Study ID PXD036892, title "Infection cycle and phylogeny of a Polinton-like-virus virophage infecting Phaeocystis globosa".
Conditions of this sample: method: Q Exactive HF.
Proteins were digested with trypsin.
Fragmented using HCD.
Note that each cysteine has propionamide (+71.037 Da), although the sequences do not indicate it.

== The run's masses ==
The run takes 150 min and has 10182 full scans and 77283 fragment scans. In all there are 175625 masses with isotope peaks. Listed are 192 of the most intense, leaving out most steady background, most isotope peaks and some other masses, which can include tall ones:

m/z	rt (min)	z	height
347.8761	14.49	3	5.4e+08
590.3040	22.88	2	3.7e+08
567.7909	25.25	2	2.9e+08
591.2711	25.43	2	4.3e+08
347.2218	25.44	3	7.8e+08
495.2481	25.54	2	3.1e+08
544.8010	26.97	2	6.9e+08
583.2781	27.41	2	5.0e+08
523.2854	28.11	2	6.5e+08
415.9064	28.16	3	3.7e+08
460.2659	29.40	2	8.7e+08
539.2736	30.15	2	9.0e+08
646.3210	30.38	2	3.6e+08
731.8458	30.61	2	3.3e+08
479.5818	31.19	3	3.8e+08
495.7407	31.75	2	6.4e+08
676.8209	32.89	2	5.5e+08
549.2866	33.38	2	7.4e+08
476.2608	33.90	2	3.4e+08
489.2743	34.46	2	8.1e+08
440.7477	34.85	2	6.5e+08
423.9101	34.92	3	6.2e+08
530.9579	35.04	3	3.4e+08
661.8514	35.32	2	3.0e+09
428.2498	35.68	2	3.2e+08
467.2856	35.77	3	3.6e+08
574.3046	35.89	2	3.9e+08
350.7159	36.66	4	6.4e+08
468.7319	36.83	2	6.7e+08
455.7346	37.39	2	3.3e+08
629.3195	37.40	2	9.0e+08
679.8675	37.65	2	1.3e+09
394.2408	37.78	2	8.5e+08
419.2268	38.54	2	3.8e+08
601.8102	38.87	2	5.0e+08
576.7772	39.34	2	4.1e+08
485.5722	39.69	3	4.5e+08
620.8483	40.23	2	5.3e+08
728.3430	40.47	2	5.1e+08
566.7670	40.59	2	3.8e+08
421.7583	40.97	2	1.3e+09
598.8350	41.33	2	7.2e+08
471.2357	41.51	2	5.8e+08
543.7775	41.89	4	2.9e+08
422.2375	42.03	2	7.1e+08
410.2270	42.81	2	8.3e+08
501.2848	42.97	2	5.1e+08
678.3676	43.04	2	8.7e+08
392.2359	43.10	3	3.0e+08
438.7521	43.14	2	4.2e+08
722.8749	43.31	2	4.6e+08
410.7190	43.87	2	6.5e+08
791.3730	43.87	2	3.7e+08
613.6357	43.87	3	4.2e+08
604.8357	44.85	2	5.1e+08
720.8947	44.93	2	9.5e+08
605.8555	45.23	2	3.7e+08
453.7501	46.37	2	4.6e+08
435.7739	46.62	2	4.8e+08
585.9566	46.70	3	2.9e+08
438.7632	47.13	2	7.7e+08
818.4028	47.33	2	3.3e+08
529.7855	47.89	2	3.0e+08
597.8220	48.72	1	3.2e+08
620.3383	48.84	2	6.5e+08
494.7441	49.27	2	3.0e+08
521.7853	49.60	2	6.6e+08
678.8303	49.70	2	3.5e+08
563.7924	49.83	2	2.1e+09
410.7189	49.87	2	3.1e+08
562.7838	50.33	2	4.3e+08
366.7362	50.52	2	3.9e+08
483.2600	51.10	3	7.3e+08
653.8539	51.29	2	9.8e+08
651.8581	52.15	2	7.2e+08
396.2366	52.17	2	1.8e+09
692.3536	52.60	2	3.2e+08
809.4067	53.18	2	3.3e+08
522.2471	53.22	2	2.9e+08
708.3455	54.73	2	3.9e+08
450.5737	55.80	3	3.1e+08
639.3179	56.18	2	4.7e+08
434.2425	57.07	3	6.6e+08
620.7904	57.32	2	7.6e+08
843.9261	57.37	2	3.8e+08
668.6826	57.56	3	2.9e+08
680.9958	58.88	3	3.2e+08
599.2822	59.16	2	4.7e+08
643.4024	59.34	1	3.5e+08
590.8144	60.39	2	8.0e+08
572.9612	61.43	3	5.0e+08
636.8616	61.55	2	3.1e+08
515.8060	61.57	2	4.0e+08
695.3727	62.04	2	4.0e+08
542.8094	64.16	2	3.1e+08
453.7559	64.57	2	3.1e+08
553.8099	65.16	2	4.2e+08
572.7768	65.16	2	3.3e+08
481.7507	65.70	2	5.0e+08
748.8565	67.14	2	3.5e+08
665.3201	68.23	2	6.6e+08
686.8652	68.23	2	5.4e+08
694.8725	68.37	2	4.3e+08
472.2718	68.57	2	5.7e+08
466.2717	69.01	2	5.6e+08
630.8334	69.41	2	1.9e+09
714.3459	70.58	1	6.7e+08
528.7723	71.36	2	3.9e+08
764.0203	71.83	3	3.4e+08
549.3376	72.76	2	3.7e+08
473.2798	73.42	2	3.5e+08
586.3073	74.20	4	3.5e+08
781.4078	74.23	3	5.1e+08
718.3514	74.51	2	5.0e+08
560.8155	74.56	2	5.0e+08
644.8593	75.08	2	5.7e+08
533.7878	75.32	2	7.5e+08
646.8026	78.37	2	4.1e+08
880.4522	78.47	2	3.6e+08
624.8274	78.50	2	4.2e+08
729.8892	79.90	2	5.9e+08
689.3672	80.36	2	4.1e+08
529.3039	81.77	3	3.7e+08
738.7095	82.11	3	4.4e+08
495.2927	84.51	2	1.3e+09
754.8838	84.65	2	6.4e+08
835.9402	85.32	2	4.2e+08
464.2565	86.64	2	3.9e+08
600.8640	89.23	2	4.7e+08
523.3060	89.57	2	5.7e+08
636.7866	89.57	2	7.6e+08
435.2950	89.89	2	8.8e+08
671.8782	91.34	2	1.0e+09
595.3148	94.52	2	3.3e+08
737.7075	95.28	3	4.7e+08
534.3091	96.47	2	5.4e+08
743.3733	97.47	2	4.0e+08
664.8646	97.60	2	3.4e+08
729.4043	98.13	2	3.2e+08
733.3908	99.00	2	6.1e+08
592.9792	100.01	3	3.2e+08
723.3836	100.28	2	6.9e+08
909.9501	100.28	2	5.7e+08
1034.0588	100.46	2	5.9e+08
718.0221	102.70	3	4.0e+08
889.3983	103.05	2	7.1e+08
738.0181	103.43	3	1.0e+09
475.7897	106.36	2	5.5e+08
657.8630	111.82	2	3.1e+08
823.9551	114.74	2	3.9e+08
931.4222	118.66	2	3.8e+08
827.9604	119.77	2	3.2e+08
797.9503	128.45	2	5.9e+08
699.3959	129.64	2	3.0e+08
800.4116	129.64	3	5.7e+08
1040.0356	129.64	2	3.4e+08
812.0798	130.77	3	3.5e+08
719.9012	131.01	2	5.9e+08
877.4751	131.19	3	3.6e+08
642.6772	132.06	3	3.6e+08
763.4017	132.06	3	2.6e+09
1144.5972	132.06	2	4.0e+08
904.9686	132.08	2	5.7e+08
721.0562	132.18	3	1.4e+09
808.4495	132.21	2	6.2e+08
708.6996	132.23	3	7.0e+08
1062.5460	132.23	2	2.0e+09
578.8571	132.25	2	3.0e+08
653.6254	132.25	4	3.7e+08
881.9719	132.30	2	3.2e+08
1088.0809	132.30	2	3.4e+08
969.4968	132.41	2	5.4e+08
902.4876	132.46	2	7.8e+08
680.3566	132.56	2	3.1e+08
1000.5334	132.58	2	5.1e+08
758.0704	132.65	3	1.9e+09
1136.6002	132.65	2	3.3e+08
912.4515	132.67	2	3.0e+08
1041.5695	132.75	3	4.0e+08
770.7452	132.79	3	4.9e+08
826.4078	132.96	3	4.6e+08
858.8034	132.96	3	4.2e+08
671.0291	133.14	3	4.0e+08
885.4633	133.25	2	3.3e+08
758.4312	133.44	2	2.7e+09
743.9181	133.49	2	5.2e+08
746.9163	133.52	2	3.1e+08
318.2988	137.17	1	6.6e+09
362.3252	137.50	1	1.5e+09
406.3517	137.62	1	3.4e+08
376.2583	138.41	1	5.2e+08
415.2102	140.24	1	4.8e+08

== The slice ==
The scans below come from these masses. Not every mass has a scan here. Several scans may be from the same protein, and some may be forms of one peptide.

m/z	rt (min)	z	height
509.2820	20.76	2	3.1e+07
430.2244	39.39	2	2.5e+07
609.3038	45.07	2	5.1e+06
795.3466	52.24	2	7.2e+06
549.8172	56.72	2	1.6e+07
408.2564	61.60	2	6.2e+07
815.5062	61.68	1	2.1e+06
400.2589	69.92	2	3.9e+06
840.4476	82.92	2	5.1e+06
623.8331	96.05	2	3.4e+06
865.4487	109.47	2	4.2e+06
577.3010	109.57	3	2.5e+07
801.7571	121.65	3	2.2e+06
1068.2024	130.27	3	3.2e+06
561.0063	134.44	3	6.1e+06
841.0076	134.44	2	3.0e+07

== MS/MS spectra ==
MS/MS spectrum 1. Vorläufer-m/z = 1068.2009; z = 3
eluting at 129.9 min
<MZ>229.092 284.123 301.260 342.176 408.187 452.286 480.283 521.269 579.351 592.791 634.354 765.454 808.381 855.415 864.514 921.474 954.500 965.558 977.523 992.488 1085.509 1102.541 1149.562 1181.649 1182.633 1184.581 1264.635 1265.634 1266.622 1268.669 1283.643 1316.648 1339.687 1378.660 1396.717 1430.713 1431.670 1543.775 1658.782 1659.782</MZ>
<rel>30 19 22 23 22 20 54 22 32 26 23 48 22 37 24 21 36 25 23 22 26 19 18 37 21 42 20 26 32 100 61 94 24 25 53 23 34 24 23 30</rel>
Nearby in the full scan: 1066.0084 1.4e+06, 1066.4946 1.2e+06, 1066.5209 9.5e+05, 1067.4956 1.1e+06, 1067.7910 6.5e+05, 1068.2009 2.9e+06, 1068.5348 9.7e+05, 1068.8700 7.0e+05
Best hit: unassigned

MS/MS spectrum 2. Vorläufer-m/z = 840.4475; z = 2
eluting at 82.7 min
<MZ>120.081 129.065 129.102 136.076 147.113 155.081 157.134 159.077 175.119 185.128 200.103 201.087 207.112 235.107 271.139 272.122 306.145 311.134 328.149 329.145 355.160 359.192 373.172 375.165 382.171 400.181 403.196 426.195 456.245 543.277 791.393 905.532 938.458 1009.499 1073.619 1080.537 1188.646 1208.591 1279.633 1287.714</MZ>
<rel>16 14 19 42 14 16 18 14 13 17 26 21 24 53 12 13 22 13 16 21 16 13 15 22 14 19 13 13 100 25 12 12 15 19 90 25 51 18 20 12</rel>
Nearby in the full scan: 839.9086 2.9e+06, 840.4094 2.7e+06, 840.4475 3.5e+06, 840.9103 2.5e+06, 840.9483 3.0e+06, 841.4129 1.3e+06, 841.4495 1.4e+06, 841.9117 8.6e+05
Best hit: YAASVDPATSSLTVGLK - 0.90
Peak identities:
- y1-H2O, 129.102
- imm. Y, 136.076
- y1, 147.113
- a2, 207.112
- b2, 235.107
- b3, 306.145
- int. ASVD, 373.172
- b4-H2O, 375.165
- y9, 905.532
- y11, 1073.619
- y12, 1188.646
- y13, 1287.714

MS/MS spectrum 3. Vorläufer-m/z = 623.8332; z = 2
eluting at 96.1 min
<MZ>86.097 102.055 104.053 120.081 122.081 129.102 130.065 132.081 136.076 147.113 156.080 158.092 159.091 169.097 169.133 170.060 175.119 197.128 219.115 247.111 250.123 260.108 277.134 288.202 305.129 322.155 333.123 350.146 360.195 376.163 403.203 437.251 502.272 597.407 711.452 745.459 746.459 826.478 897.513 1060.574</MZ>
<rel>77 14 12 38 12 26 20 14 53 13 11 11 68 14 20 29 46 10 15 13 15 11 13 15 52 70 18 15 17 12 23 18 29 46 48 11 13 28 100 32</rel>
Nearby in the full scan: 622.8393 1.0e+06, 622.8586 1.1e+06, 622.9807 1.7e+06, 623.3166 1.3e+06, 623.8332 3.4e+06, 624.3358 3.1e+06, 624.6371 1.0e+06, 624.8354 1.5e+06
Best hit: WYADNPLVLR - 0.99
Peak identities:
- imm. L/I, 86.097
- imm. Y, 136.076
- y1-NH3, 158.092
- imm. W, 159.091
- y1, 175.119
- y2, 288.202
- a2, 322.155
- b2, 350.146
- y5, 597.407
- y6, 711.452
- y7, 826.478
- y8, 897.513
- y9, 1060.574

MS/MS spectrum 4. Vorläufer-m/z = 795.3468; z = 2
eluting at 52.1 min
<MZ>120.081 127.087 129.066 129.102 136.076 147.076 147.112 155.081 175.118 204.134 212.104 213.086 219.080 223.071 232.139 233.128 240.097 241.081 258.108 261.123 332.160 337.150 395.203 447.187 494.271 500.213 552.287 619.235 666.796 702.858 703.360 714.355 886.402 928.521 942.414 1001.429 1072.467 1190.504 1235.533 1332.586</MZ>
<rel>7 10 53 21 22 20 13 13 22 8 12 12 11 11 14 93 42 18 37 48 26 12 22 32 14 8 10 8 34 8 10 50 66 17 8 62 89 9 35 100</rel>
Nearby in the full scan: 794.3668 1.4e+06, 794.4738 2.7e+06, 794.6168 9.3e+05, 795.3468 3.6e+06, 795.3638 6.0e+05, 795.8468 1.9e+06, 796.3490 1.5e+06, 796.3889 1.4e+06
Best hit: EQPYADGDGYVYGR - 0.99
Peak identities:
- imm. Y, 136.076
- y1, 175.118
- y2, 232.139
- int. PY-CO, 233.128
- b2-H2O, 240.097
- b2-NH3, 241.081
- b2, 258.108
- int. PY, 261.123
- int. PYA, 332.160
- b3-H2O, 337.150
- y3, 395.203
- int. PYAD, 447.187
- y4, 494.271
- b4-H2O, 500.213
- int. PYADGD, 619.235
- y12++, 666.796
- y6, 714.355
- y8, 886.402
- y9, 1001.429
- y10, 1072.467
- y11, 1235.533
- y12, 1332.586

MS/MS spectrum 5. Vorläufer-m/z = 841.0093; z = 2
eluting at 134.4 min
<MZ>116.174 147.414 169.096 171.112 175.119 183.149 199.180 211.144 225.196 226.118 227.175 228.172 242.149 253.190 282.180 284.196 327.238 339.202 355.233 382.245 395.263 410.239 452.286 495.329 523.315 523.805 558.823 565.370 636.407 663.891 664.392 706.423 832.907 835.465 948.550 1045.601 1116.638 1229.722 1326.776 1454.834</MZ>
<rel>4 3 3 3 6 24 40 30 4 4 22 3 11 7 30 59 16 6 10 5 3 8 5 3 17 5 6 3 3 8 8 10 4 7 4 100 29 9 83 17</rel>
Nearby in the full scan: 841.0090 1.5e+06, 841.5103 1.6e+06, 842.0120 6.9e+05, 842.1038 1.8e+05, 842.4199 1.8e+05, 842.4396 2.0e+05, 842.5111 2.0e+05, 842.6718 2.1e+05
Best hit: LIGAPLAPLESFLLAR - 0.99
Peak identities:
- int. AP, 169.096
- int. IG, 171.112
- y1, 175.119
- int. PL-CO, 183.149
- a2, 199.180
- int. PL, 211.144
- int. GAP, 226.118
- b2, 227.175
- int. IGA, 242.149
- int. APL, 282.180
- b3, 284.196
- a4, 327.238
- int. IGAP, 339.202
- b4, 355.233
- int. LAPL, 395.263
- b5, 452.286
- y10++, 558.823
- b6, 565.370
- b7, 636.407
- y12++, 663.891
- y12++ isotope, 664.392
- y6, 706.423
- y7, 835.465
- y8, 948.550
- y9, 1045.601
- y10, 1116.638
- y11, 1229.722
- y12, 1326.776
- y14, 1454.834

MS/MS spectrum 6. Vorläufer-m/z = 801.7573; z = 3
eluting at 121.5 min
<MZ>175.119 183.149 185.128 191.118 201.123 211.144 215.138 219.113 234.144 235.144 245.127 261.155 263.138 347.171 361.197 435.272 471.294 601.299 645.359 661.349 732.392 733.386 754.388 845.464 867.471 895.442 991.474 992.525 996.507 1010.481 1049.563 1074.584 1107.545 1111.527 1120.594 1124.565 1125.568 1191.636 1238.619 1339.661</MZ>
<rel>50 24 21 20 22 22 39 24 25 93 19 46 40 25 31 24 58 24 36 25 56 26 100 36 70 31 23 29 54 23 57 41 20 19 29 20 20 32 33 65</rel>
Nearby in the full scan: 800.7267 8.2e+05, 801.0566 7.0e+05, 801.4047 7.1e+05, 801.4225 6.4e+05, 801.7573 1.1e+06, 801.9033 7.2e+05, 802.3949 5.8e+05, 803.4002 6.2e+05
Best hit: IKCHDQVLISAIWHPTEPSR selected as M+2 - 0.25; or SPGSPSRLPGSPPRPDVPYPSVR selected as M+1 - 0.15; or something unlisted - 0.60
More than one peptide fits the precursor and some of the fragments.
Peak identities (first sequence):
- y1, 175.119
- y2-NH3, 245.127
- y15++, 867.471
- b7, 895.442
- y8-H2O, 991.474
- b10-NH3, 1191.636

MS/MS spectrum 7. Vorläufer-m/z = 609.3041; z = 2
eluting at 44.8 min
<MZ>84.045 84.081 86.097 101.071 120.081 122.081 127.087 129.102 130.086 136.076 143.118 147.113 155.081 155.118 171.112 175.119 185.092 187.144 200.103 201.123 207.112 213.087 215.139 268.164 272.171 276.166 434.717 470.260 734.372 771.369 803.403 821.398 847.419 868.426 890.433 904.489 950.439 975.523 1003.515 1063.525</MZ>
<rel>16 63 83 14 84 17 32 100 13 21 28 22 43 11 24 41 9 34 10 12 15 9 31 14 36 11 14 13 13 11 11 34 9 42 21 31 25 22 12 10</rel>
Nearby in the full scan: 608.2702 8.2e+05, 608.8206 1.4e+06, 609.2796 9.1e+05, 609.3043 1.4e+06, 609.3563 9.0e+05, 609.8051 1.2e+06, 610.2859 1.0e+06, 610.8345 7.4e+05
Best hit: GPLESSVE[Methyl]ETR - 0.45; or GPLESSVEE[Methyl]TR - 0.45
Too few site-determining ions to place the modification firmly.
Peak identities (first sequence):
- imm. E-H2O, 84.045
- imm. L/I, 86.097
- a2, 127.087
- b2, 155.081
- y1, 175.119
- b3, 268.164
- y2, 276.166
- y6, 734.372
- y7, 821.398
- y8, 950.439
- y9, 1063.525

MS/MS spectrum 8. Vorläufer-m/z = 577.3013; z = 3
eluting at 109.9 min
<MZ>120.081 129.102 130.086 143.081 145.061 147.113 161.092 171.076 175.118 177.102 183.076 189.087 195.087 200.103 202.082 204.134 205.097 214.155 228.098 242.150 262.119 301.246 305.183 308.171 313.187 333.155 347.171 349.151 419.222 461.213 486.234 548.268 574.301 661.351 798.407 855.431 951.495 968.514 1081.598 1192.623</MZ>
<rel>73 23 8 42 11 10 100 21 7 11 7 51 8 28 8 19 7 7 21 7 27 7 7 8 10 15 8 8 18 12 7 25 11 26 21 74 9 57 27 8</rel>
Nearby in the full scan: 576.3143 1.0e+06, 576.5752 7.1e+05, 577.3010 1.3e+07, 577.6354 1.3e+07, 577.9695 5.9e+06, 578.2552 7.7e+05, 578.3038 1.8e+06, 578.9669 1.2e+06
Best hit: TSGGFAQIIGHIENTGK - 0.99
Peak identities:
- imm. F, 120.081
- y1-H2O, 129.102
- y1-NH3, 130.086
- int. SG, 145.061
- y1, 147.113
- a2, 161.092
- b2-H2O, 171.076
- int. GF-CO, 177.102
- b2, 189.087
- int. GH, 195.087
- int. AQ, 200.103
- int. SGG, 202.082
- y2, 204.134
- int. GF, 205.097
- int. QI-CO, 214.155
- b3-H2O, 228.098
- int. QI, 242.150
- int. GGF, 262.119
- y3, 305.183
- int. IGH, 308.171
- int. AQI, 313.187
- int. GGFA, 333.155
- int. FAQ, 347.171
- int. SGGF, 349.151
- y4, 419.222
- y5, 548.268
- y6, 661.351
- y7, 798.407
- y8, 855.431
- y9-NH3, 951.495
- y9, 968.514
- y10, 1081.598
- y11-NH3, 1192.623

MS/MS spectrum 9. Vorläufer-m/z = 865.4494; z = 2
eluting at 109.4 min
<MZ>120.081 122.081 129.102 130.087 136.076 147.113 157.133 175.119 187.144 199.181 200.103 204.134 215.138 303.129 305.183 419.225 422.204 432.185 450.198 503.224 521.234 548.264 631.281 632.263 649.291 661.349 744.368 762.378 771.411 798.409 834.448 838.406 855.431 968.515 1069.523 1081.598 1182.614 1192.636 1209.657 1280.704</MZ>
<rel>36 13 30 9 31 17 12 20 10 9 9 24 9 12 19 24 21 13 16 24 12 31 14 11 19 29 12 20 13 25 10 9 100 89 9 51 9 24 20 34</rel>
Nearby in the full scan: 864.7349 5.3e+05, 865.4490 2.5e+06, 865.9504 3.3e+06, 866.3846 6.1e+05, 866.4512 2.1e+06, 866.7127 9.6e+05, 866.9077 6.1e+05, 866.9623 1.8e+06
Same neutral mass as scan 8, in a different charge state and at about the same time. Shared peaks include scan 8's y3, y4, y5, y6, y7, y8, y9 and y10.
Best hit: TSGGFAQIIGHIENTGK - 0.99
Peak identities:
- imm. F, 120.081
- y1-H2O, 129.102
- y1-NH3, 130.087
- y1, 147.113
- int. AQ, 200.103
- y2, 204.134
- b4, 303.129
- y3, 305.183
- y4, 419.225
- a5, 422.204
- b5-H2O, 432.185
- b5, 450.198
- b6-H2O, 503.224
- b6, 521.234
- y5, 548.264
- b7-H2O, 631.281
- b7-NH3, 632.263
- b7, 649.291
- y6, 661.349
- b8-H2O, 744.368
- b8, 762.378
- y15++, 771.411
- y7, 798.409
- y8-NH3, 838.406
- y8, 855.431
- y9, 968.515
- y10, 1081.598
- b12, 1182.614
- y11-NH3, 1192.636
- y11, 1209.657
- y12, 1280.704

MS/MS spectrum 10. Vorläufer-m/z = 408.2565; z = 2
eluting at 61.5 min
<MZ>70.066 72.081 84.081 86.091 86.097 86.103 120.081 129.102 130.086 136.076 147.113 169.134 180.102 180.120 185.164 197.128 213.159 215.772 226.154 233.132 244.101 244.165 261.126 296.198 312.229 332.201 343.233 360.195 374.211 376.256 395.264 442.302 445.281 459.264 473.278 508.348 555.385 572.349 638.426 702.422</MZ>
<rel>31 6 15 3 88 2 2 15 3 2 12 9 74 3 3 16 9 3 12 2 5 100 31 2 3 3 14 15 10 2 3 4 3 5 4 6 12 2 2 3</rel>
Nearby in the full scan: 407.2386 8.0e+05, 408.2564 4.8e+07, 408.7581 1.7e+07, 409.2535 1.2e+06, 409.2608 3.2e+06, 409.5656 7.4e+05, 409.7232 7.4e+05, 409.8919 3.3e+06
Best hit: LM[Oxidation]LVVPK - 0.99
Peak identities:
- imm. P, 70.066
- imm. V, 72.081
- imm. K-NH3, 84.081
- imm. L/I, 86.097
- y1-H2O, 129.102
- y1-NH3, 130.086
- y1, 147.113
- int. LV-CO, 185.164
- b2-CH4SO, 197.128
- int. LV, 213.159
- y2-H2O, 226.154
- a2, 233.132
- y2, 244.165
- b2, 261.126
- int. VVP, 296.198
- int. LVV, 312.229
- y3, 343.233
- int. M[Oxidation]LV, 360.195
- b3, 374.211
- parent-CH4SO++, 376.256
- y4, 442.302
- a4, 445.281
- int. M[Oxidation]LVV, 459.264
- b4, 473.278
- b5-CH4SO, 508.348
- y5, 555.385
- b5, 572.349
- y6-CH4SO, 638.426
- y6, 702.422

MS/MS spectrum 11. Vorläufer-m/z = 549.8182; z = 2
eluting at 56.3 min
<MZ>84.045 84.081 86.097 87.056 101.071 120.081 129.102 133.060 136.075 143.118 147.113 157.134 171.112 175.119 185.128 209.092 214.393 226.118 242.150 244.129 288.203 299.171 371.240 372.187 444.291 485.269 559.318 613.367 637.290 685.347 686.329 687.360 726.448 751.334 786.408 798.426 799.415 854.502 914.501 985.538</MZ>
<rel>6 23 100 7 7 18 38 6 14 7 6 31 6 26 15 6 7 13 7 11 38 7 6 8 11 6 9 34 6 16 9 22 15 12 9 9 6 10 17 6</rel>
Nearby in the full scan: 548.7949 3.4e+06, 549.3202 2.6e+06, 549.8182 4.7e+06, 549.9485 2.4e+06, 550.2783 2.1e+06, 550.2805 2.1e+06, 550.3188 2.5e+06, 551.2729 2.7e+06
Best hit: LAGGLQDGLVR - 0.99
Peak identities:
- imm. Q-NH3, 84.045
- imm. L/I, 86.097
- imm. Q, 101.071
- a2, 157.134
- y1, 175.119
- b2, 185.128
- b3, 242.150
- b4, 299.171
- y4, 444.291
- y5, 559.318
- y9, 914.501
- y10, 985.538

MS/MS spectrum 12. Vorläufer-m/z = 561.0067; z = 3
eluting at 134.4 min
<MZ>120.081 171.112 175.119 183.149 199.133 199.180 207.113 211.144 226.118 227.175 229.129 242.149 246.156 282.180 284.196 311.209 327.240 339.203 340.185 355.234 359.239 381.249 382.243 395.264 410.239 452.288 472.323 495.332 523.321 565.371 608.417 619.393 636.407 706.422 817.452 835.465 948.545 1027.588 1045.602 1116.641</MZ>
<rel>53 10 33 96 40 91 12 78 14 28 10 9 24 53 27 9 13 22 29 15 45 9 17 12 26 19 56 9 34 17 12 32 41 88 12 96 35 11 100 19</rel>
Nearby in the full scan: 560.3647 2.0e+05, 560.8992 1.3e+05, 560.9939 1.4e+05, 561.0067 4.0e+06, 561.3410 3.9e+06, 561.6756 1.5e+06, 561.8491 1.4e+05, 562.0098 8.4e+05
The same neutral mass as scan 5, at another charge and at about the same time. Shared peaks include that scan's b6, b7, y1, y6, y7, y8, y9 and y10.
Best hit: LIGAPLAPLESFLLAR - 0.99
Peak identities:
- imm. F, 120.081
- int. IG, 171.112
- y1, 175.119
- int. PL-CO, 183.149
- a2, 199.180
- int. PL, 211.144
- int. GAP, 226.118
- b2, 227.175
- y2-NH3, 229.129
- int. IGA, 242.149
- y2, 246.156
- int. APL, 282.180
- b3, 284.196
- a4, 327.240
- int. IGAP, 339.203
- int. PLE, 340.185
- b4, 355.234
- y3, 359.239
- int. LAPL, 395.264
- b5, 452.288
- y4, 472.323
- b6, 565.371
- y5, 619.393
- b7, 636.407
- y6, 706.422
- y7-H2O, 817.452
- y7, 835.465
- y8, 948.545
- y9-H2O, 1027.588
- y9, 1045.602
- y10, 1116.641

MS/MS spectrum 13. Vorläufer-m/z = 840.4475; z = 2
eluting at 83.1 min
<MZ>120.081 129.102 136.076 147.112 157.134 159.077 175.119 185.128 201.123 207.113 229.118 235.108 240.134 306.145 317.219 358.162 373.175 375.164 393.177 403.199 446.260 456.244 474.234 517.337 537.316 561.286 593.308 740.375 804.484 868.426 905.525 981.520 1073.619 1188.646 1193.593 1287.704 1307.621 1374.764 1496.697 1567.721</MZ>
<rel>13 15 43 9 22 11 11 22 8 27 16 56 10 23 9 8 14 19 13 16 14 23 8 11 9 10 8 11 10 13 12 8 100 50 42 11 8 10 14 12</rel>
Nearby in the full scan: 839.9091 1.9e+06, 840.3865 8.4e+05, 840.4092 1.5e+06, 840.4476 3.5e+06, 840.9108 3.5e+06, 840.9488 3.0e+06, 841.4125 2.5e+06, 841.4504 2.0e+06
Same precursor as scan 2 and at about the same time. The peaks in common include that scan's b2, b3, y1, y9, y11, y12 and y13.
Best hit: YAASVDPATSSLTVGLK - 0.99
Peak identities:
- y1-H2O, 129.102
- imm. Y, 136.076
- y1, 147.112
- int. AS, 159.077
- int. SL, 201.123
- a2, 207.113
- b2, 235.108
- b3, 306.145
- y3, 317.219
- b4-H2O, 375.164
- b4, 393.177
- b5-H2O, 474.234
- y5, 517.337
- y11++, 537.316
- y8, 804.484
- y9, 905.525
- y11, 1073.619
- y12, 1188.646
- y13, 1287.704
- y14, 1374.764

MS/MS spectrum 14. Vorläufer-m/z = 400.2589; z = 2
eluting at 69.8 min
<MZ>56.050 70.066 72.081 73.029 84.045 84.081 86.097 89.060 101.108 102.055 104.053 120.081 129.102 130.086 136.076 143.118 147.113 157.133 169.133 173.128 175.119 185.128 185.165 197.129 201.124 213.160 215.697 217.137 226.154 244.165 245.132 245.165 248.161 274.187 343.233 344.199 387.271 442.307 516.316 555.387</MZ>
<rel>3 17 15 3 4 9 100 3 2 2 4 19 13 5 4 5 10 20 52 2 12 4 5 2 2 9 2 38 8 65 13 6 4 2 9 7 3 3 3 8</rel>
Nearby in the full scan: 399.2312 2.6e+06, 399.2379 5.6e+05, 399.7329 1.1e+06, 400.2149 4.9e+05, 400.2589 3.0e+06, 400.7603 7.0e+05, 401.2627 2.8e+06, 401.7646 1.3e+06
Relative to scan 10, this peptide measures about 16.00 Da lighter. Recurring here: that scan's y1, y2, y3, y4 and y5. Shifted by that mass: scan 10's b2 to 245.132.
Best hit: LMLVVPK - 0.99
Peak identities:
- imm. P, 70.066
- imm. V, 72.081
- imm. K-NH3, 84.081
- imm. L/I, 86.097
- imm. K, 101.108
- imm. M, 104.053
- y1-H2O, 129.102
- y1-NH3, 130.086
- y1, 147.113
- int. VP-CO, 169.133
- int. LV-CO, 185.165
- int. VP, 197.129
- int. LV, 213.160
- a2, 217.137
- y2-H2O, 226.154
- y2, 244.165
- b2, 245.132
- y3, 343.233
- int. MLV, 344.199
- y4, 442.307
- y5, 555.387

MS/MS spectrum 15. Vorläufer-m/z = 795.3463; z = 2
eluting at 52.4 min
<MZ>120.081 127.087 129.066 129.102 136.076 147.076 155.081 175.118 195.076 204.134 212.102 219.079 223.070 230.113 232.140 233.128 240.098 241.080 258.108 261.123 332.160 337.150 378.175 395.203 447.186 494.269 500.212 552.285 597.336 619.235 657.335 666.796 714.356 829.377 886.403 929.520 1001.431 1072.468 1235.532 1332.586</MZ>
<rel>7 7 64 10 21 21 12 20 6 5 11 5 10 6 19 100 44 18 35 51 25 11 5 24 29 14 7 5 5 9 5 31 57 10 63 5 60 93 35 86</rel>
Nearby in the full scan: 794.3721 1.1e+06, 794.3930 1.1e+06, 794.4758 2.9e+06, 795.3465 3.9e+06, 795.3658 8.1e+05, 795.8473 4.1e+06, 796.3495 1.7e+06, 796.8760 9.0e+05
The same precursor as scan 4 and at about the same time. Recurring here: that scan's y4, y6, y8, y9, y10, y11, y12 and y12++.
Best hit: EQPYADGDGYVYGR - 0.99
Peak identities:
- imm. Y, 136.076
- y1, 175.118
- a2, 230.113
- y2, 232.140
- int. PY-CO, 233.128
- b2-H2O, 240.098
- b2-NH3, 241.080
- b2, 258.108
- int. PY, 261.123
- int. PYA, 332.160
- b3-H2O, 337.150
- y3-NH3, 378.175
- y3, 395.203
- int. PYAD, 447.186
- y4, 494.269
- b4-H2O, 500.212
- int. PYADGD, 619.235
- y5, 657.335
- y12++, 666.796
- y6, 714.356
- y7, 829.377
- y8, 886.403
- y9, 1001.431
- y10, 1072.468
- y11, 1235.532
- y12, 1332.586

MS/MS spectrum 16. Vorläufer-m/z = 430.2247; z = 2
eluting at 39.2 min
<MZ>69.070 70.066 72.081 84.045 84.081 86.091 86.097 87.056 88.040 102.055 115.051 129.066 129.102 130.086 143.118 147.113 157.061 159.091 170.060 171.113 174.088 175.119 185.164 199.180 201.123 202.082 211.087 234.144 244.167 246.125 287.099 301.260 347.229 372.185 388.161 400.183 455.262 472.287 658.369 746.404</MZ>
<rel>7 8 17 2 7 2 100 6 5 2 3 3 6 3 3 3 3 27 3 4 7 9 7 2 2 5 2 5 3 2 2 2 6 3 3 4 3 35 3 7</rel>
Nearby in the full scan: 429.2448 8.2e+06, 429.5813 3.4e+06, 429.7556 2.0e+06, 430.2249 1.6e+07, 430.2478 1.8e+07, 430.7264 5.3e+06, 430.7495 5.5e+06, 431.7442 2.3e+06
Best hit: NSWPTVR - 0.80; or something unlisted - 0.20
Peak identities:
- imm. P, 70.066
- imm. V, 72.081
- a1, 87.056
- imm. W, 159.091
- a2, 174.088
- y1, 175.119
- b2, 202.082
- b3, 388.161
- y4-NH3, 455.262
- y4, 472.287
- y5, 658.369

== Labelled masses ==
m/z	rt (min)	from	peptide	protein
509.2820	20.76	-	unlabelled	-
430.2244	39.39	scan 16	NSWPTVR (uncertain)	Ribosomal protein L2 C-terminal domain-containing protein (A0A7S0EFU0), if the peptide is right
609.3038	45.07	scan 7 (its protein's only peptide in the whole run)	GPLESSVE[Methyl]ETR (site uncertain)	Pre-mRNA-processing factor 17 (A0A7S0EPI1) (rests on one peptide)
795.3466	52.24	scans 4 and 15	EQPYADGDGYVYGR	cystathionine gamma-lyase (A0A7S0HCV2)
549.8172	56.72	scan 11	LAGGLQDGLVR	cystathionine gamma-lyase (A0A7S0HCV2)
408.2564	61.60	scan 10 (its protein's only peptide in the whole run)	LM[Oxidation]LVVPK	50S ribosomal protein L35 (A0A7S0H8E6) (rests on one peptide)
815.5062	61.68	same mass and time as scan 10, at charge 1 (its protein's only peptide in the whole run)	LM[Oxidation]LVVPK	50S ribosomal protein L35 (A0A7S0H8E6) (rests on one peptide)
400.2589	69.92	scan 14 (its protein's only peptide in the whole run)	LMLVVPK	50S ribosomal protein L35 (A0A7S0H8E6) (rests on one peptide)
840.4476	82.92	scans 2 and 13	YAASVDPATSSLTVGLK	Homoserine dehydrogenase (A0A7S0NDU2)
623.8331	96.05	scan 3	WYADNPLVLR	Homoserine dehydrogenase (A0A7S0NDU2)
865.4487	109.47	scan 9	TSGGFAQIIGHIENTGK	Ribosomal protein L2 C-terminal domain-containing protein (A0A7S0EFU0)
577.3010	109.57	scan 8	TSGGFAQIIGHIENTGK	Ribosomal protein L2 C-terminal domain-containing protein (A0A7S0EFU0)
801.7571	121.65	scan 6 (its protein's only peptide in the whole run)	IKCHDQVLISAIWHPTEPSR selected as M+2 (only a guess)	Pre-mRNA-processing factor 17 (A0A7S0EPI1), if the peptide is right (rests on one peptide)
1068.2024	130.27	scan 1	unlabelled	-
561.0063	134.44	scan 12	LIGAPLAPLESFLLAR	cystathionine gamma-lyase (A0A7S0HCV2)
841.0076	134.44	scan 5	LIGAPLAPLESFLLAR	cystathionine gamma-lyase (A0A7S0HCV2)

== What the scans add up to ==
- Scans 2, 3 and 13: 2 peptides of Homoserine dehydrogenase (PANT1444_LOCUS19013, A0A7S0NDU2, Phaeocystis antarctica). These scans cover residues 319-335 and 359-368 of its 392 residues.
- Scans 4, 5, 11, 12 and 15: 3 peptides of cystathionine gamma-lyase (PANT1444_LOCUS1743, A0A7S0HCV2, Phaeocystis antarctica). These scans cover residues 93-106, 299-314 and 437-447 of its 473 residues.